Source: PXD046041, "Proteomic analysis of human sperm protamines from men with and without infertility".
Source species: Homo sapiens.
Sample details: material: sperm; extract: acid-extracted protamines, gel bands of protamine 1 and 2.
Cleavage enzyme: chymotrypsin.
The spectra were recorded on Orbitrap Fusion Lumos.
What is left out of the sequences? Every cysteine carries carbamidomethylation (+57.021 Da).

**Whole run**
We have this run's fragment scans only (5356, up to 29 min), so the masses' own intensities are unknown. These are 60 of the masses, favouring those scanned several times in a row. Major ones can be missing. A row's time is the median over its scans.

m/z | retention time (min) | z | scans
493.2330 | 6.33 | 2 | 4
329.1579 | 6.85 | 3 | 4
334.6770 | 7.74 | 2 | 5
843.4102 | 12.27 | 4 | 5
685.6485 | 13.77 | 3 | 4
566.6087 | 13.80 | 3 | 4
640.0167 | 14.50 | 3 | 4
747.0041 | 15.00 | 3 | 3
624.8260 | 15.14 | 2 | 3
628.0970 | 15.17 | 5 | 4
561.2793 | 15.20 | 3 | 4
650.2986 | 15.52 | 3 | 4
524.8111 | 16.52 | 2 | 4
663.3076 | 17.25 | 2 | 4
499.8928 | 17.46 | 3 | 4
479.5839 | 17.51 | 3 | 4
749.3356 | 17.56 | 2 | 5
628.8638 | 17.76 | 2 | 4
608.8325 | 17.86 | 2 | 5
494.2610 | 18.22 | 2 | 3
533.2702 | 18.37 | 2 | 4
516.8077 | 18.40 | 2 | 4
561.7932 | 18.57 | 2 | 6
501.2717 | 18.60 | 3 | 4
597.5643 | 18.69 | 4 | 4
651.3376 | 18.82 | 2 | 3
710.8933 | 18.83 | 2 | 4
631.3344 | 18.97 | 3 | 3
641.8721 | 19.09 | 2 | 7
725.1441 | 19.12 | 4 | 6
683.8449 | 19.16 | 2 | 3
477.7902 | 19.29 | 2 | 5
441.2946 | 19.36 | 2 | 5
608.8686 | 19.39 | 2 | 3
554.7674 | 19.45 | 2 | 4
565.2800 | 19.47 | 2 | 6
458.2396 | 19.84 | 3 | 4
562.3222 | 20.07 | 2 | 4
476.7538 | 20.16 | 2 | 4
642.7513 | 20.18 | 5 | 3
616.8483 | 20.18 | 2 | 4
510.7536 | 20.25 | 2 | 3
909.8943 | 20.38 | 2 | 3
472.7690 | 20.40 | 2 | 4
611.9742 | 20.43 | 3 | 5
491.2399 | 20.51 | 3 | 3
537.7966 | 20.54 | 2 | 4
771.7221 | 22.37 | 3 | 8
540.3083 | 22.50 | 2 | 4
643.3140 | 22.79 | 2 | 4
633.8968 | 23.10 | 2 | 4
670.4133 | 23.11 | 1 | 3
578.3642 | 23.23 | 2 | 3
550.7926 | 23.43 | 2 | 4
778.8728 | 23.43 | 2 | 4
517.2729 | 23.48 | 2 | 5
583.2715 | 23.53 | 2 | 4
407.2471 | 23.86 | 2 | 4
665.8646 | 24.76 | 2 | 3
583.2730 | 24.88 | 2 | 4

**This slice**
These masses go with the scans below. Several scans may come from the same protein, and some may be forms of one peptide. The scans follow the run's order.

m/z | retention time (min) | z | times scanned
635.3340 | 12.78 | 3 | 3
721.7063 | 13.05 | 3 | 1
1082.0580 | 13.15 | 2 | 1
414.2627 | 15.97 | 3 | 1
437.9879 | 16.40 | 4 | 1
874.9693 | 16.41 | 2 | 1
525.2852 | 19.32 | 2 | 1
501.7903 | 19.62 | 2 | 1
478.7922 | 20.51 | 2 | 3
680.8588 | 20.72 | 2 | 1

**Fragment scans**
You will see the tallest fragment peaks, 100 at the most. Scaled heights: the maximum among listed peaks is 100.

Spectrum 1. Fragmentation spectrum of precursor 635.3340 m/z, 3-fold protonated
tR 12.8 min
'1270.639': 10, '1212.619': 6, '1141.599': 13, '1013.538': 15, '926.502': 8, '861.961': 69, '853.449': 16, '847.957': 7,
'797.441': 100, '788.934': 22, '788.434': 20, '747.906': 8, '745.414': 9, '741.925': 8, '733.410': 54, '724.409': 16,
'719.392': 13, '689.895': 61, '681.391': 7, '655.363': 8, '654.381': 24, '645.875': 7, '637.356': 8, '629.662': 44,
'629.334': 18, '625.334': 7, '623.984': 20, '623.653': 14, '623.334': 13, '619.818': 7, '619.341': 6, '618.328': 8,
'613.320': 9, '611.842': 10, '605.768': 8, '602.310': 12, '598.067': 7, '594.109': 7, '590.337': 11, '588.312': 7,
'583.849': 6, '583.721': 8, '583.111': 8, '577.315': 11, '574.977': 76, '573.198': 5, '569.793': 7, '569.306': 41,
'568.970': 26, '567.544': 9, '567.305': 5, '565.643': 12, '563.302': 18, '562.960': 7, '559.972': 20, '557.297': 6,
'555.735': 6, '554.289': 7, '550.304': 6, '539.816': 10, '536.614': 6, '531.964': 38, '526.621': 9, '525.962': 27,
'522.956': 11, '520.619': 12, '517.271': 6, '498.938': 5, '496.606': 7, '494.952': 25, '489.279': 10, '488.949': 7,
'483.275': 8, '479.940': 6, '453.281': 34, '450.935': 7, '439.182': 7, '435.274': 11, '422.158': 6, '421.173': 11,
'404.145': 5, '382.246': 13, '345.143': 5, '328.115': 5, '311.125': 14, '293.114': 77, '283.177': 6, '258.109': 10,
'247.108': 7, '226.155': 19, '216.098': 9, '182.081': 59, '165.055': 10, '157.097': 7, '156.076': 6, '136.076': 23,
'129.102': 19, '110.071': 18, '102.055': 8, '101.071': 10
Peak identities: {"101.071": "immonium Q", "102.055": "immonium E", "129.102": "a2", "136.076": "immonium Y", "157.097": "b2", "182.081": "y1", "216.098": "internal-SQ", "226.155": "a3", "258.109": "internal-QE", "283.177": "internal-GPK", "293.114": "y2-18", "311.125": "y2", "345.143": "internal-SQE", "382.246": "b4", "421.173": "y3-18", "422.158": "y3-17", "435.274": "b5-18", "439.182": "y3", "453.281": "b5", "539.816": "b12(2+)", "590.337": "b13(2+)", "602.310": "y18(3+)", "629.334": "precursor-18(3+)", "629.662": "precursor-17(3+)", "654.381": "b14(2+)", "681.391": "b15-17(2+)", "689.895": "b15(2+)", "724.409": "b16-18(2+)", "733.410": "b16(2+)", "788.434": "b17-18(2+)", "788.934": "b17-17(2+)", "797.441": "b17(2+)", "853.449": "b18-17(2+)", "861.961": "b18(2+)"}
Top candidate: VGPKAPSGGKKATQASQEY
Estimated probability: 99%
Protein: Histone H2AX (H2AX, P16104)

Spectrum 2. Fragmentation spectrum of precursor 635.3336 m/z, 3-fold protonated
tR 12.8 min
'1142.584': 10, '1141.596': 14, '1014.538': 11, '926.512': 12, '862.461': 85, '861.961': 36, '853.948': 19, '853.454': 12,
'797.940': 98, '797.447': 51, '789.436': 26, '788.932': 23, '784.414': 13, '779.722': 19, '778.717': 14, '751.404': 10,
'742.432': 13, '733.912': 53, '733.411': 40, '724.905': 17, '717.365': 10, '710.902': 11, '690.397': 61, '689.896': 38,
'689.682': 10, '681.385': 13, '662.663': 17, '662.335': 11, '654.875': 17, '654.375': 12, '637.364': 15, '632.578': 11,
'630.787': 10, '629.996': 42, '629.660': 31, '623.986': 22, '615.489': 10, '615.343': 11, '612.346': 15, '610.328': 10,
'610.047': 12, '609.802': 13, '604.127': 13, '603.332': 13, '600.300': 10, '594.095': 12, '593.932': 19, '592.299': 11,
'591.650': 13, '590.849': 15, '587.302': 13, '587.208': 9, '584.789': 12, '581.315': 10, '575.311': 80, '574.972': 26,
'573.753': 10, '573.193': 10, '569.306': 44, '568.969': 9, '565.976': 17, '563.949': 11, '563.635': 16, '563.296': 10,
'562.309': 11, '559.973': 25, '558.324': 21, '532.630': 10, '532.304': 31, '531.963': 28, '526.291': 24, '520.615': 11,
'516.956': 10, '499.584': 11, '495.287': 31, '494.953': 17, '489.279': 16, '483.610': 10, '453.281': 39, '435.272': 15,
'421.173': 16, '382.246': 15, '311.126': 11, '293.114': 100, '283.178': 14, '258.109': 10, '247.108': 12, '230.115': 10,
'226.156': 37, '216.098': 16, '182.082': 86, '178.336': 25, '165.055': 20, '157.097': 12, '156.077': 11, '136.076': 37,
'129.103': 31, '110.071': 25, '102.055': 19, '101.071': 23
The same precursor as scan 1 and at about the same time. Shared peaks include that scan's b5, b14(2+), b15(2+), b16(2+), b17(2+), b18(2+), y1 and y2.
Peak identities: {"101.071": "immonium Q", "102.055": "immonium E", "129.103": "a2", "136.076": "immonium Y", "157.097": "b2", "182.082": "y1", "226.156": "a3", "283.178": "internal-GPK", "293.114": "y2-18", "311.126": "y2", "382.246": "b4", "421.173": "y3-18", "435.272": "b5-18", "453.281": "b5", "629.660": "precursor-17(3+)", "629.996": "precursor-17(3+)+i", "637.364": "b7", "654.375": "b14(2+)", "654.875": "b14(2+)+i", "681.385": "b15-17(2+)", "689.896": "b15(2+)", "690.397": "b15(2+)+i", "724.905": "b16-17(2+)", "733.411": "b16(2+)", "733.912": "b16(2+)+i", "751.404": "b9", "788.932": "b17-17(2+)", "789.436": "b17-17(2+)+i", "797.447": "b17(2+)", "853.454": "b18-17(2+)", "861.961": "b18(2+)"}
Top candidate: VGPKAPSGGKKATQASQEY
Estimated probability: 99%
Protein: Histone H2AX (H2AX, P16104)

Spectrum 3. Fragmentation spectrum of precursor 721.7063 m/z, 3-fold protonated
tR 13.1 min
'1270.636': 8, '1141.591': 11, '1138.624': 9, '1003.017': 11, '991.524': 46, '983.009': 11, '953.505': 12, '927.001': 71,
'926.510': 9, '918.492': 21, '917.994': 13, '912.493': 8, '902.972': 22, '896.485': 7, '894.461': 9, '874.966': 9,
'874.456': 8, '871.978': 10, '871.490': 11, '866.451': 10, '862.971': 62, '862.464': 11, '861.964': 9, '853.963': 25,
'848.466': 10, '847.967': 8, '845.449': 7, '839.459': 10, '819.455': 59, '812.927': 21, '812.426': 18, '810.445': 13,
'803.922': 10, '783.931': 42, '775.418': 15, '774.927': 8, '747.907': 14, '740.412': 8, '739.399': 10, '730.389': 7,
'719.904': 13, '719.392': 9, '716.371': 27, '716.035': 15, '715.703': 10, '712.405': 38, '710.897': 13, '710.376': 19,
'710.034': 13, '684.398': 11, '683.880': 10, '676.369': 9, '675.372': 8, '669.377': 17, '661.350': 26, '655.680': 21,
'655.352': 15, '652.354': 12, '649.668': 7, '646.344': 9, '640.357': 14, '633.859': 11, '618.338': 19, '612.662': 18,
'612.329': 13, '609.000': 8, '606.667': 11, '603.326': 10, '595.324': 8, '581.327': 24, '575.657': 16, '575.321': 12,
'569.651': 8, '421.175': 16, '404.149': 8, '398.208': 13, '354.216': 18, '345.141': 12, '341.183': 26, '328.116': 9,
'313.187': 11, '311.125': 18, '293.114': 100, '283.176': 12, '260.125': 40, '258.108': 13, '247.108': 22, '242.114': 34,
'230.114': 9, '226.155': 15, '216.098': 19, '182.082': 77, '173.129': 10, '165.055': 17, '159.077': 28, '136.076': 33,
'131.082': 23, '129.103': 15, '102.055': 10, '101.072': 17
Compared with scan 1, the neutral mass is about 259.12 Da heavier. The peaks in common include that scan's y1 and y2. Moved by the same mass, divided by the ion's charge: that scan's b5 to 712.405 (b8 here), b12(2+) to 669.377 (b15(2+) here), b13(2+) to 719.904 (b16(2+) here), b14(2+) to 783.931 (b17(2+) here), b15(2+) to 819.455 (b18(2+) here).
Peak identities: {"101.072": "immonium Q", "102.055": "immonium E", "131.082": "a2", "136.076": "immonium Y", "159.077": "b2", "182.082": "y1", "216.098": "internal-SQ", "226.155": "internal-PK", "230.114": "internal-TQ", "242.114": "b3-18", "258.108": "internal-QE", "260.125": "b3", "283.176": "internal-GPK", "293.114": "y2-18", "311.125": "y2", "341.183": "b4-18", "345.141": "internal-SQE", "354.216": "internal-GPKA", "398.208": "b5-18", "421.175": "y3-18", "633.859": "b14(2+)", "669.377": "b15(2+)", "710.897": "b16-18(2+)", "712.405": "b8", "715.703": "precursor-18(3+)", "716.035": "precursor-17(3+)", "716.371": "precursor-17(3+)+i", "719.904": "b16(2+)", "774.927": "b17-18(2+)", "775.418": "b17-17(2+)", "783.931": "b17(2+)", "810.445": "b18-18(2+)", "819.455": "b18(2+)", "853.963": "b19-18(2+)", "862.971": "b19(2+)", "874.456": "y17(2+)", "894.461": "y18-17(2+)", "896.485": "b10", "902.972": "y18(2+)", "917.994": "b20-18(2+)", "918.492": "b20-17(2+)", "927.001": "b20(2+)", "953.505": "b11", "983.009": "b21-17(2+)", "991.524": "b21(2+)", "1003.017": "y20(2+)", "1138.624": "b13"}
Top candidate: SATVGPKAPSGGKKATQASQEY
Estimated probability: 99%
Protein: Histone H2AX (H2AX, P16104)

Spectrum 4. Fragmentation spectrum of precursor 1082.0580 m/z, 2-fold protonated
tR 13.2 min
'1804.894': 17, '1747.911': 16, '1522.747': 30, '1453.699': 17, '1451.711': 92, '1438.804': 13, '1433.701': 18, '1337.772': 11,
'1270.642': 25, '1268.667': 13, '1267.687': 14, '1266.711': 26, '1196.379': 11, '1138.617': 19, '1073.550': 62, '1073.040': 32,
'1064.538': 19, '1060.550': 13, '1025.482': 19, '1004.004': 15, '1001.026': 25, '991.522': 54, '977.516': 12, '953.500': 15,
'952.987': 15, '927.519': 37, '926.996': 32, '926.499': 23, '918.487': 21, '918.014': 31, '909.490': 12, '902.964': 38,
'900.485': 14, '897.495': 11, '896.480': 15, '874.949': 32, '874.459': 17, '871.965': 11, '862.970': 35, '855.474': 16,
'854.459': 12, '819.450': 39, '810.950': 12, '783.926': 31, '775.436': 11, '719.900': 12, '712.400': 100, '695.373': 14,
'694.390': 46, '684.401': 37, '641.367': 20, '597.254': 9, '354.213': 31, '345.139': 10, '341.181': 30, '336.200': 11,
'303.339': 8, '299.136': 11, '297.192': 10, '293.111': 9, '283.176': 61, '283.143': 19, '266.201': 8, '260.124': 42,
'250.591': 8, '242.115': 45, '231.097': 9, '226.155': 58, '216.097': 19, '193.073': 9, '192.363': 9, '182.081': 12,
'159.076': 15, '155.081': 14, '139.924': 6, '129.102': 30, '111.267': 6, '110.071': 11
The same neutral mass as scan 3, at another charge and at about the same time. Recurring here: scan 3's b17(2+), b18(2+), b19(2+), b20(2+), b21(2+), y1, y17(2+) and y18(2+).
Peak identities: {"155.081": "internal-GP", "159.076": "b2", "182.081": "y1", "216.097": "internal-SQ", "226.155": "internal-PK", "242.115": "b3-18", "260.124": "b3", "283.176": "internal-GPK", "293.111": "y2-18", "297.192": "internal-PKA", "299.136": "internal-PSGG", "341.181": "b4-18", "345.139": "internal-SQE", "354.213": "internal-GPKA", "597.254": "y5", "641.367": "b7", "684.401": "a8", "694.390": "b8-18", "695.373": "b8-17", "712.400": "b8", "719.900": "b16(2+)", "783.926": "b17(2+)", "810.950": "b18-17(2+)", "819.450": "b18(2+)", "854.459": "b19-17(2+)", "862.970": "b19(2+)", "874.459": "y17(2+)", "896.480": "b10", "902.964": "y18(2+)", "918.487": "b20-17(2+)", "926.996": "b20(2+)", "953.500": "b11", "991.522": "b21(2+)", "1025.482": "y9", "1073.040": "precursor-18(2+)", "1073.550": "precursor-17(2+)", "1138.617": "b13", "1266.711": "b14", "1337.772": "b15", "1433.701": "y14-18", "1438.804": "b16", "1451.711": "y14", "1522.747": "y15", "1747.911": "y17", "1804.894": "y18"}
Top candidate: SATVGPKAPSGGKKATQASQEY
Estimated probability: 99%
Protein: Histone H2AX (H2AX, P16104)

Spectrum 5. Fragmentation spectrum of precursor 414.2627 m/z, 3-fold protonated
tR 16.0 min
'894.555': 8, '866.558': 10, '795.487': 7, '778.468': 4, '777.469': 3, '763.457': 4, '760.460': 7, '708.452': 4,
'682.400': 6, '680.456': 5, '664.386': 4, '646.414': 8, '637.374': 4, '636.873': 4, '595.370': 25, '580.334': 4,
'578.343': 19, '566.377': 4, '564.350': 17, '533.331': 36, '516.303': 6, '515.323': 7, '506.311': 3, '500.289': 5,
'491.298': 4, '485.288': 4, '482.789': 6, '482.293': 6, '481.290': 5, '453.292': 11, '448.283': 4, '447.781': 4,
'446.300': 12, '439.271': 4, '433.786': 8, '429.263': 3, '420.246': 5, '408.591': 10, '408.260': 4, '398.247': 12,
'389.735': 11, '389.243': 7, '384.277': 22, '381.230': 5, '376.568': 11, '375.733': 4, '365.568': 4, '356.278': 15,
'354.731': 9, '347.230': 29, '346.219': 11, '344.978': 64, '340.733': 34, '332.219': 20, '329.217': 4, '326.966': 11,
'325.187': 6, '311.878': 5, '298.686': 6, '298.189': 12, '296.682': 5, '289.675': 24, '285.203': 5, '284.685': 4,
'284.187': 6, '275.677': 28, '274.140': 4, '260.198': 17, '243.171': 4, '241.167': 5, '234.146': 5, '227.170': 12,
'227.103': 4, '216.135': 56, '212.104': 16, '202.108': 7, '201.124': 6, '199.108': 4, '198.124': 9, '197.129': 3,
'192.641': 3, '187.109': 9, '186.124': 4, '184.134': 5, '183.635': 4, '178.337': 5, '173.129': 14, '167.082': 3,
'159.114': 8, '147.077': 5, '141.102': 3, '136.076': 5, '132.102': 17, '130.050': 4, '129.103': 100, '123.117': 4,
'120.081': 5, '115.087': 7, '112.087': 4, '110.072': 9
Peak identities: {"112.087": "immonium R-17", "132.102": "y1", "183.635": "b3-18(2+)", "192.641": "b3(2+)", "241.167": "b4(2+)", "243.171": "y2-17", "260.198": "y2", "274.140": "internal-SVS", "285.203": "b2", "289.675": "b5-17(2+)", "298.189": "b5(2+)", "325.187": "internal-PNL", "329.217": "y3-18", "346.219": "b6-17(2+)", "347.230": "y3", "354.731": "b6(2+)", "356.278": "a3", "384.277": "b3", "389.243": "b7-18(2+)", "389.735": "b7-17(2+)", "398.247": "b7(2+)", "408.260": "precursor-18(3+)", "408.591": "precursor-17(3+)", "429.263": "y8(2+)", "439.271": "b8-17(2+)", "446.300": "y4", "447.781": "b8(2+)", "482.293": "b9-18(2+)", "482.789": "b9-17(2+)", "491.298": "b9(2+)", "515.323": "y5-18", "516.303": "y5-17", "533.331": "y5", "578.343": "b5-17", "595.370": "b5", "646.414": "y6", "680.456": "a6", "708.452": "b6", "760.460": "y7", "777.469": "b7-18", "778.468": "b7-17", "795.487": "b7", "866.558": "a8", "894.555": "b8"}
Top candidate: RKVPNLSVSKL
Estimated probability: 99%
Protein: Histone H1t (H1-6, P22492)

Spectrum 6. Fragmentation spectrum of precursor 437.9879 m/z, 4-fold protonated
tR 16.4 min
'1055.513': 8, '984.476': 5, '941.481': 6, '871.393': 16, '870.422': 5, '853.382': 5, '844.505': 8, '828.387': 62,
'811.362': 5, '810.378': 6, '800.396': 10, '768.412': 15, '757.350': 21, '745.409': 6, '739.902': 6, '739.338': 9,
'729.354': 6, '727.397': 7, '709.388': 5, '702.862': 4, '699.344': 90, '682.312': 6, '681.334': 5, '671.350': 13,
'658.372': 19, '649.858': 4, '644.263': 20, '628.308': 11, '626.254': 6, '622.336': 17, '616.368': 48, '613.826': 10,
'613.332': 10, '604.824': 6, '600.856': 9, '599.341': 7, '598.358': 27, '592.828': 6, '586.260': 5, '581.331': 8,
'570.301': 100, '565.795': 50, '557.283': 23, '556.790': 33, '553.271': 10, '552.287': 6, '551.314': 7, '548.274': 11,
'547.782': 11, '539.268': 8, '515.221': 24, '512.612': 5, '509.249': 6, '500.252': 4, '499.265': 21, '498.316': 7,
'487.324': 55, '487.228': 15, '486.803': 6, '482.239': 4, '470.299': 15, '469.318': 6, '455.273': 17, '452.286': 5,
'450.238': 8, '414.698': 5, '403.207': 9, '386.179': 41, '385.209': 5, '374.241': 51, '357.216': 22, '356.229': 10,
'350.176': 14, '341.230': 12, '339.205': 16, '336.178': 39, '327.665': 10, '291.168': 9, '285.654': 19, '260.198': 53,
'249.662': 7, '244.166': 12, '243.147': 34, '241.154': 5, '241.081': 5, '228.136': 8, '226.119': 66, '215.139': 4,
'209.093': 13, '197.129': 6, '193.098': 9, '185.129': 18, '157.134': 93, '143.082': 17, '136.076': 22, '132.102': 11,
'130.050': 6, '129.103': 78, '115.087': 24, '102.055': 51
Peak identities: {"102.055": "immonium E", "115.087": "a2", "132.102": "y1", "136.076": "immonium Y", "143.082": "b2", "260.198": "y2", "357.216": "y6-17(2+)", "486.803": "y8(2+)", "512.612": "y13(3+)", "600.856": "y10(2+)", "649.858": "y11-17(2+)", "658.372": "y11(2+)", "739.902": "y12(2+)", "768.412": "y13(2+)", "844.505": "y7"}
Top candidate: AAAGYDVEKNNSRIKL
Estimated probability: 90%
Protein: Histone H1t (H1-6, P22492) (or a close relative)

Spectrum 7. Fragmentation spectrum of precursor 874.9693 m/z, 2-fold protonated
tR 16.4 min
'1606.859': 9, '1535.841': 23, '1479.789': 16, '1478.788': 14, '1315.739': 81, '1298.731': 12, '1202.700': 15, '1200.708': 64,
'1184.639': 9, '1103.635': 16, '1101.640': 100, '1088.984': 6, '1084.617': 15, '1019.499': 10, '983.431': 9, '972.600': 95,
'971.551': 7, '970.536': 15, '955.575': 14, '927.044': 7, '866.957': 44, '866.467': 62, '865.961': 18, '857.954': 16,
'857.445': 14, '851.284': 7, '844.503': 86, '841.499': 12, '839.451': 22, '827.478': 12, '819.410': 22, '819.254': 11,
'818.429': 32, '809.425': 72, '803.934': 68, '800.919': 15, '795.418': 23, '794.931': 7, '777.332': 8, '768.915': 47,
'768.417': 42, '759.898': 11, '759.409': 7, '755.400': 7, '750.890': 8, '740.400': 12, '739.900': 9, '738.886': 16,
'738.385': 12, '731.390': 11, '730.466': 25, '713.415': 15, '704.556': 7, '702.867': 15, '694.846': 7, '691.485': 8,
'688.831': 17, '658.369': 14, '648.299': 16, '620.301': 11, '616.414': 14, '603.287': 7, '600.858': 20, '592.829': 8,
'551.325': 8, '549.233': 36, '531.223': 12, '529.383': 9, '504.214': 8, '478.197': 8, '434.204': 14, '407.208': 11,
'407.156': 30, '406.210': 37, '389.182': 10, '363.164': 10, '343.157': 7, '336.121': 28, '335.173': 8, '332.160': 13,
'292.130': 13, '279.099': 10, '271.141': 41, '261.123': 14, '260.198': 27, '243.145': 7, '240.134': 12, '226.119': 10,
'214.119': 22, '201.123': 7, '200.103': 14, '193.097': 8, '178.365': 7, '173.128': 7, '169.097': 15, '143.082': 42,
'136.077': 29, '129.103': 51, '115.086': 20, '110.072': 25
Same neutral mass as scan 6, at another charge and at about the same time. Shared peaks include scan 6's b2, y2, y7, y10(2+), y11(2+), y12(2+) and y13(2+).
Peak identities: {"115.086": "a2", "136.077": "immonium Y", "143.082": "b2", "200.103": "internal-AAG", "214.119": "b3", "243.145": "a4", "260.198": "y2", "271.141": "b4", "279.099": "internal-YD", "292.130": "internal-AGY", "336.121": "internal-GYD", "363.164": "internal-AAGY", "406.210": "a5", "407.156": "internal-AGYD", "434.204": "b5", "529.383": "y4", "531.223": "b6-18", "549.233": "b6", "551.325": "y9(2+)", "600.858": "y10(2+)", "616.414": "y5", "620.301": "a7", "648.299": "b7", "658.369": "y11(2+)", "688.831": "b13(2+)", "730.466": "y6", "731.390": "y12-17(2+)", "739.900": "y12(2+)", "740.400": "y12(2+)+i", "759.409": "y13-18(2+)", "759.898": "y13-17(2+)", "768.417": "y13(2+)", "768.915": "y13(2+)+i", "794.931": "y14-18(2+)", "795.418": "y14-17(2+)", "800.919": "b15-17(2+)", "803.934": "y14(2+)", "809.425": "b15(2+)", "827.478": "y7-17", "839.451": "y15(2+)", "844.503": "y7", "865.961": "precursor-18(2+)", "866.467": "precursor-17(2+)", "955.575": "y8-17", "972.600": "y8", "1084.617": "y9-17", "1101.640": "y9", "1200.708": "y10", "1315.739": "y11", "1478.788": "y12", "1479.789": "y12+i", "1606.859": "y14"}
Top candidate: AAAGYDVEKNNSRIKL
Estimated probability: 99%
Protein: Histone H1t (H1-6, P22492) (or a close relative)

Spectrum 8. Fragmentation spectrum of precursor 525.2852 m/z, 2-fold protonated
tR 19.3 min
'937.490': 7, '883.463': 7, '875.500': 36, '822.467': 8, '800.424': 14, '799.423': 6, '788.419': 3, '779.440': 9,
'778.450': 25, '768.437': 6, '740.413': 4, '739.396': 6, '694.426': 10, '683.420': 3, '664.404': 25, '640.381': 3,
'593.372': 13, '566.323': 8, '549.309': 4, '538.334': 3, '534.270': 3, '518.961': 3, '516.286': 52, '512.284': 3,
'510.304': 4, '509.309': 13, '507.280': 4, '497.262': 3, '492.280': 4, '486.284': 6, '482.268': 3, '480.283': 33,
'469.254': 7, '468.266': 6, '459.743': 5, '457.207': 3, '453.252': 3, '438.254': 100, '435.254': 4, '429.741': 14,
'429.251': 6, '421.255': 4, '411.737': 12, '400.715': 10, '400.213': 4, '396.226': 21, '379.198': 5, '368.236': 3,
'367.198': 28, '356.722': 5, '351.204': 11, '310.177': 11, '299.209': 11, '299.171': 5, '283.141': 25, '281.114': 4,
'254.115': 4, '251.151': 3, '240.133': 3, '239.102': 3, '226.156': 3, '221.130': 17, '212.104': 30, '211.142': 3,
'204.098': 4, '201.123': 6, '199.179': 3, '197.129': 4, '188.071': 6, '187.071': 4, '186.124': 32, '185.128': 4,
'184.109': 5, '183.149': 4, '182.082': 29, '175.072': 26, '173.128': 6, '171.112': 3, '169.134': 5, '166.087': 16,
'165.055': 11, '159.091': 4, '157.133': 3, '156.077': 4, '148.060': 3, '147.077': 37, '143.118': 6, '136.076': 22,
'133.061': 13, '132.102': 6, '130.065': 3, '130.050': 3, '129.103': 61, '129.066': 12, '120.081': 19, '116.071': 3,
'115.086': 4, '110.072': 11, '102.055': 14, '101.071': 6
Peak identities: {"136.076": "immonium Y", "143.118": "internal-LG-28", "147.077": "a2", "157.133": "internal-AI-28", "171.112": "internal-LG", "175.072": "b2", "182.082": "y1", "184.109": "internal-PN-28", "185.128": "internal-AI", "186.124": "internal-GK", "212.104": "internal-PN", "254.115": "b3-18", "283.141": "internal-PNA", "299.171": "internal-NAI", "299.209": "internal-LGK", "310.177": "y2", "367.198": "y3", "396.226": "internal-PNAI", "429.741": "y8-17(2+)", "438.254": "y8(2+)", "457.207": "b5", "480.283": "y4", "509.309": "internal-PNAIL", "516.286": "precursor-18(2+)", "593.372": "y5", "664.404": "y6", "778.450": "y7", "875.500": "y8"}
Top candidate: SSPNAILGKY
Estimated probability: 99%
Protein: Protein-glutamine gamma-glutamyltransferase 4 (TGM4, P49221)

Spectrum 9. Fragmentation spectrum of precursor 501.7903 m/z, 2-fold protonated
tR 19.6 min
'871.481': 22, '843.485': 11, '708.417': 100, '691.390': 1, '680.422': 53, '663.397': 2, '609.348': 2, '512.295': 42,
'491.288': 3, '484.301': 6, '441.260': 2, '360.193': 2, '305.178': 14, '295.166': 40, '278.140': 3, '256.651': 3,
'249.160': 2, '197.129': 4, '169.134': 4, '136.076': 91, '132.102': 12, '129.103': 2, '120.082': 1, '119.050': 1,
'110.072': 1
Peak identities: {"132.102": "y1", "136.076": "immonium Y", "169.134": "internal-PV-28", "197.129": "internal-PV", "256.651": "b6(2+)", "295.166": "y2", "305.178": "b7(2+)", "360.193": "internal-PVY", "441.260": "b5", "484.301": "a6", "491.288": "y4", "512.295": "b6", "609.348": "b7", "680.422": "a8", "691.390": "b8-17", "708.417": "b8", "843.485": "a9", "871.481": "b9"}
Top candidate: RVGAGAPVYL
Estimated probability: 99%
Protein: Histone H2AX (H2AX, P16104) (or a close relative)

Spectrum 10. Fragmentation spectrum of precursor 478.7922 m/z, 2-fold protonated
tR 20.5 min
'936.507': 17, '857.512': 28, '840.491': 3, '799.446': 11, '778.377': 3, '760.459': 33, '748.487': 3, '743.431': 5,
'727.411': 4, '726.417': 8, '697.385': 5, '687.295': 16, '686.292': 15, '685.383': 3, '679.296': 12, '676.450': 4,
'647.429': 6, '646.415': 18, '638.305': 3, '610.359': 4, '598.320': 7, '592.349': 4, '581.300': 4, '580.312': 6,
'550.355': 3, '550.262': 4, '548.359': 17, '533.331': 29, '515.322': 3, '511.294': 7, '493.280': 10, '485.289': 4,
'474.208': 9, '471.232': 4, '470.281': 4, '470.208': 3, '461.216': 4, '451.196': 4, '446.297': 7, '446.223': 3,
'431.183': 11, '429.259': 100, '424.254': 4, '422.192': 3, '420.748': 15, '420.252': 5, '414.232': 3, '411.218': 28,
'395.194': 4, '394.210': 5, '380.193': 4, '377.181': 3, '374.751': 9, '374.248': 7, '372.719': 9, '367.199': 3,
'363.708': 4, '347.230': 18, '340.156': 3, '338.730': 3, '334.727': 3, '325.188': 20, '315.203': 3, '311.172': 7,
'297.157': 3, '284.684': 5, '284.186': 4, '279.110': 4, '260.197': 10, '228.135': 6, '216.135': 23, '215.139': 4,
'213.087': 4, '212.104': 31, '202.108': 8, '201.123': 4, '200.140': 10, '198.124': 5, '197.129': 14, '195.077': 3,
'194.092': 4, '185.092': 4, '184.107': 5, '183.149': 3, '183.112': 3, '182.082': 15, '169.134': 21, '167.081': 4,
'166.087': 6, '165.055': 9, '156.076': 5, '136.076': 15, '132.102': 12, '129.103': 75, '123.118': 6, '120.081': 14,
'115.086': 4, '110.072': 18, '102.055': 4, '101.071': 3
Relative to scan 5, this peptide measures about 284.20 Da lighter. The peaks in common include that scan's y1, y2, y3, y4, y5, y6, y7 and y8(2+). Moved by the same mass: scan 5's b5 to 311.172 (b3 here), b6 to 424.254 (b4 here), b7 to 511.294 (b5 here), b8 to 610.359 (b6 here).
Peak identities: {"132.102": "y1", "169.134": "a2", "197.129": "b2", "215.139": "y4-17(2+)", "260.197": "y2", "311.172": "b3", "315.203": "internal-VSK", "325.188": "internal-PNL", "347.230": "y3", "420.252": "y8-18(2+)", "420.748": "y8-17(2+)", "424.254": "b4", "429.259": "y8(2+)", "446.297": "y4", "470.281": "precursor-17(2+)", "493.280": "b5-18", "511.294": "b5", "515.322": "y5-18", "533.331": "y5", "592.349": "b6-18", "598.320": "internal-PNLSVS", "610.359": "b6", "646.415": "y6", "697.385": "b7", "743.431": "y7-17", "760.459": "y7", "840.491": "y8-17", "857.512": "y8"}
Top candidate: VPNLSVSKL
Estimated probability: 99%
Protein: Histone H1t (H1-6, P22492)

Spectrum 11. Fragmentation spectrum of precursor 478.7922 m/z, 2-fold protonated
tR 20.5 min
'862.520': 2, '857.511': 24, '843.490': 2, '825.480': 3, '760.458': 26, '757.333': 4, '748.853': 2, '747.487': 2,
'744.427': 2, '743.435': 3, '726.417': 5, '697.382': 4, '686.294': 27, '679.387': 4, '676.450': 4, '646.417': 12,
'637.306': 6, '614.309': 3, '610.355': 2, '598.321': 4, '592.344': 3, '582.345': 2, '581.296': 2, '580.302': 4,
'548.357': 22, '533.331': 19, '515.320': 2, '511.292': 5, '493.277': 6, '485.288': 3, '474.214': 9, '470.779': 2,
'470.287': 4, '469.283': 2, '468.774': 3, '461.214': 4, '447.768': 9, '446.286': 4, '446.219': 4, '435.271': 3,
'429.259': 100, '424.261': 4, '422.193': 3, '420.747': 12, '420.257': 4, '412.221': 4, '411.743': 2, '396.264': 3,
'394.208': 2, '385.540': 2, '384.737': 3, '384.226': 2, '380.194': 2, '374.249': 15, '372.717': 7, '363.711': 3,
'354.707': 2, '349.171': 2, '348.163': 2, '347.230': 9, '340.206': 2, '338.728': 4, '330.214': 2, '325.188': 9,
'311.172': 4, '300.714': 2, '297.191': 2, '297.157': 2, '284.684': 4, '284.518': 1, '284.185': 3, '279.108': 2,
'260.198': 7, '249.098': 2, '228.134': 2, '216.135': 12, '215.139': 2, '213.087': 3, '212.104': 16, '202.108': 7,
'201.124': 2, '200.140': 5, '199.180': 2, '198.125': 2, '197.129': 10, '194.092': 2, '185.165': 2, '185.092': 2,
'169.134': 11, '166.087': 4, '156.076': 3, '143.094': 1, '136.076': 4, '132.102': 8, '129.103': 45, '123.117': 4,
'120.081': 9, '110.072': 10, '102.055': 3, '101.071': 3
Same precursor as scan 10 and at about the same time. Shared peaks include that scan's y1, y2, y3, y5, y6, y7, y8 and y8(2+).
Peak identities: {"132.102": "y1", "169.134": "a2", "197.129": "b2", "198.125": "internal-SK-18", "200.140": "internal-NL-28", "201.124": "internal-LS", "212.104": "internal-PN", "215.139": "y4-17(2+)", "216.135": "internal-SK", "228.134": "internal-NL", "260.198": "y2", "311.172": "b3", "325.188": "internal-PNL", "347.230": "y3", "396.264": "a4", "412.221": "internal-PNLS", "420.257": "y8-18(2+)", "420.747": "y8-17(2+)", "424.261": "b4", "429.259": "y8(2+)", "493.277": "b5-18", "511.292": "b5", "515.320": "y5-18", "533.331": "y5", "592.344": "b6-18", "598.321": "internal-PNLSVS", "610.355": "b6", "646.417": "y6", "743.435": "y7-17", "760.458": "y7", "825.480": "b8", "857.511": "y8"}
Top candidate: VPNLSVSKL
Estimated probability: 99%
Protein: Histone H1t (H1-6, P22492)

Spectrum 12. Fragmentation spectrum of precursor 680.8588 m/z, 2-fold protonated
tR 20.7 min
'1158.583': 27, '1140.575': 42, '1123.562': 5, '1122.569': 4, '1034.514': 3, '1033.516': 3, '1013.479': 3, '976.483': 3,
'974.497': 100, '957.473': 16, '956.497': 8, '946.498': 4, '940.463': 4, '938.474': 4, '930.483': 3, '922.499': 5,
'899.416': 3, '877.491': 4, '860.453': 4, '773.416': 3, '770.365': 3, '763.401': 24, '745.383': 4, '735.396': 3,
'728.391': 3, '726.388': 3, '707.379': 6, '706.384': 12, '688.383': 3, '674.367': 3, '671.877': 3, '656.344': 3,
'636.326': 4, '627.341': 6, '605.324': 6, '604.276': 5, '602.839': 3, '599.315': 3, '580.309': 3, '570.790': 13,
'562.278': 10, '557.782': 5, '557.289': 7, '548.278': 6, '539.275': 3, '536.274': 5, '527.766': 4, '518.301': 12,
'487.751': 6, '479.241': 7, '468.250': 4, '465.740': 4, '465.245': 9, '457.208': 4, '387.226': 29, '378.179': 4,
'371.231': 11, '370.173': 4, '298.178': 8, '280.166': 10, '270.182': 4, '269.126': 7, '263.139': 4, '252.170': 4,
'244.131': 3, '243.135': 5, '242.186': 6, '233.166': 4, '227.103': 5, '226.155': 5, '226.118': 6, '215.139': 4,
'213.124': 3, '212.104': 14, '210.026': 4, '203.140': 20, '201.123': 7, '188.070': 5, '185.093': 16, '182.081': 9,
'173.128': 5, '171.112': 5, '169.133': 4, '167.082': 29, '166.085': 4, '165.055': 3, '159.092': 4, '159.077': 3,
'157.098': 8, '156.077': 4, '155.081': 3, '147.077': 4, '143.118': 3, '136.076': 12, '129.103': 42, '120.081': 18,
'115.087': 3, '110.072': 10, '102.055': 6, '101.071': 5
Peak identities: {"102.055": "immonium E", "120.081": "immonium F", "155.081": "internal-GP", "157.098": "internal-PS-28", "159.077": "internal-TG", "167.082": "internal-PS-18", "173.128": "internal-SI-28", "185.093": "internal-PS", "201.123": "internal-SI", "203.140": "y2", "212.104": "internal-PN", "215.139": "internal-LE-28", "242.186": "b2", "243.135": "internal-LE", "269.126": "internal-GPN", "280.166": "internal-PSI-18", "298.178": "internal-PSI", "370.173": "internal-TGPN", "371.231": "b3", "387.226": "y4", "479.241": "b9-17(2+)", "487.751": "b9(2+)", "518.301": "b4", "527.766": "b10-17(2+)", "536.274": "b10(2+)", "570.790": "b11-18(2+)", "580.309": "y6-18", "605.324": "b5", "627.341": "b12-18(2+)", "706.384": "b6", "745.383": "b7-18", "763.401": "b7", "860.453": "b8", "946.498": "a9", "956.497": "b9-18", "957.473": "b9-17", "974.497": "b9", "1140.575": "b11-18", "1158.583": "b11"}
Top candidate: KLEFSTGPNPSIA
Estimated probability: 99%
Protein: Protein-glutamine gamma-glutamyltransferase 4 (TGM4, P49221)

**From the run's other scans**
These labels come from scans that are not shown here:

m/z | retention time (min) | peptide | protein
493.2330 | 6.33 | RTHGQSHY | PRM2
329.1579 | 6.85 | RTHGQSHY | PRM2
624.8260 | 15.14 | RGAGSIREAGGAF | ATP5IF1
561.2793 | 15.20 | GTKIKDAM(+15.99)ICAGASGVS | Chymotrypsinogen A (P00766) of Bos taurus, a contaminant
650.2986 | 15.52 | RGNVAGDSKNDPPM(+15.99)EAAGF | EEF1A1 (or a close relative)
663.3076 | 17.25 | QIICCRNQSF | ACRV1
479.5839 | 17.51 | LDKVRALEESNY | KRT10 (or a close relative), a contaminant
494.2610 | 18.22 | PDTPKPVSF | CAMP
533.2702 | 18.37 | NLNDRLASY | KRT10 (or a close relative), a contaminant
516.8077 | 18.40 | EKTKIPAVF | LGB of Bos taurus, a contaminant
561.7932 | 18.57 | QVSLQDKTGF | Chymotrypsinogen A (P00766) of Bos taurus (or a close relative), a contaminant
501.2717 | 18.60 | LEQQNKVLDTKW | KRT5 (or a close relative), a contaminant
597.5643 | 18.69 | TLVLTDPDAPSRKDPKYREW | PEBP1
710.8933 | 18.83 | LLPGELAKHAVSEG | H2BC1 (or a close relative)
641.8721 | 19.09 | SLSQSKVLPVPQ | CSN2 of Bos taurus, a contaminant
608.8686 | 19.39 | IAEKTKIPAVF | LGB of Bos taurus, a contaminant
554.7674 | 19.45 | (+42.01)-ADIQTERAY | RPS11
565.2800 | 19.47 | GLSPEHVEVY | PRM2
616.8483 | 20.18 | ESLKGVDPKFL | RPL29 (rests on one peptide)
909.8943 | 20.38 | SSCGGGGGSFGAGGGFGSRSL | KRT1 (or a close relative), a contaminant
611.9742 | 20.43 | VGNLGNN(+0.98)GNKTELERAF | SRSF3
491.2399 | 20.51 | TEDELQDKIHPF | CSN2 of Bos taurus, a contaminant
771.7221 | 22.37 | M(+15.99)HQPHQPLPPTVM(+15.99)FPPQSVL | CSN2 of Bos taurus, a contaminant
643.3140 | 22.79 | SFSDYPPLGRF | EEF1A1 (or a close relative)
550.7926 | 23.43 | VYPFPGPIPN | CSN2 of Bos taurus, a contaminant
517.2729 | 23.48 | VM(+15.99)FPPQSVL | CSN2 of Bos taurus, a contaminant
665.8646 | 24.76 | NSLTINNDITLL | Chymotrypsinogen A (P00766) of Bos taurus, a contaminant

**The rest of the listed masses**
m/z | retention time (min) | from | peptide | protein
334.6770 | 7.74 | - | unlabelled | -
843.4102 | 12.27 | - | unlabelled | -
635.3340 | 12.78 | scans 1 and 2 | VGPKAPSGGKKATQASQEY | H2AX
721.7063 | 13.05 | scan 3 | SATVGPKAPSGGKKATQASQEY | H2AX
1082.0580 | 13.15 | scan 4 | SATVGPKAPSGGKKATQASQEY | H2AX
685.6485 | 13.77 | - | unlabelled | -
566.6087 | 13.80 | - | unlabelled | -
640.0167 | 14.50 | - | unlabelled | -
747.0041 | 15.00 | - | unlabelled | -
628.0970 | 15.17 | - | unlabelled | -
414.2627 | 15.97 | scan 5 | RKVPNLSVSKL | H1-6
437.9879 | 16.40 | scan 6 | AAAGYDVEKNNSRIKL | H1-6 (or a close relative)
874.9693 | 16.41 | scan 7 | AAAGYDVEKNNSRIKL | H1-6 (or a close relative)
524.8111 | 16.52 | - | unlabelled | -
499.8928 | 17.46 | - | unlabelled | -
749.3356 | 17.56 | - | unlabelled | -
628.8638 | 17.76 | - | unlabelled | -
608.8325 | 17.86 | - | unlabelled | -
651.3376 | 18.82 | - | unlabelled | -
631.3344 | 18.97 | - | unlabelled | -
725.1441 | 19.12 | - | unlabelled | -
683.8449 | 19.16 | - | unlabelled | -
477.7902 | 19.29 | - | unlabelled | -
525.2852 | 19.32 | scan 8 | SSPNAILGKY | TGM4
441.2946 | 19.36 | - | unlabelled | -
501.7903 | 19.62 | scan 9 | RVGAGAPVYL | H2AX (or a close relative)
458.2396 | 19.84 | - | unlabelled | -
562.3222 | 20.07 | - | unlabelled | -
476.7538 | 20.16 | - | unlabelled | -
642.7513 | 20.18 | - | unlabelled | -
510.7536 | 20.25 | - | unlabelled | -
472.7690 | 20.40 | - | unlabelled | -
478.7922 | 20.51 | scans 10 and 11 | VPNLSVSKL | H1-6
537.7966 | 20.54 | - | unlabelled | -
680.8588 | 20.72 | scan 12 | KLEFSTGPNPSIA | TGM4
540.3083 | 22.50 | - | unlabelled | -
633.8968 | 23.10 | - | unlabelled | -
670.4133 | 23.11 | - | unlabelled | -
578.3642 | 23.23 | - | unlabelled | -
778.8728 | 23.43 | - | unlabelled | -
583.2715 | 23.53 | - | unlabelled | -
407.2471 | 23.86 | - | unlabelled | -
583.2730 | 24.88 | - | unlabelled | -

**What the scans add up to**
- Scans 1, 2, 3, 4 and 9: 3 peptides of Histone H2AX (H2AX, P16104). These scans cover residues 43-52 and 122-143 of its 143 residues. 1 of the peptides could also come from a close relative.
- Scans 5, 6, 7, 10 and 11: 3 peptides of Histone H1t (H1-6, P22492). These scans cover residues 37-47 and 71-86 of its 207 residues. 1 of the peptides could also come from a close relative.
- Scans 8 and 12: 2 peptides of Protein-glutamine gamma-glutamyltransferase 4 (TGM4, P49221). These scans cover residues 59-71 and 107-116 of its 684 residues.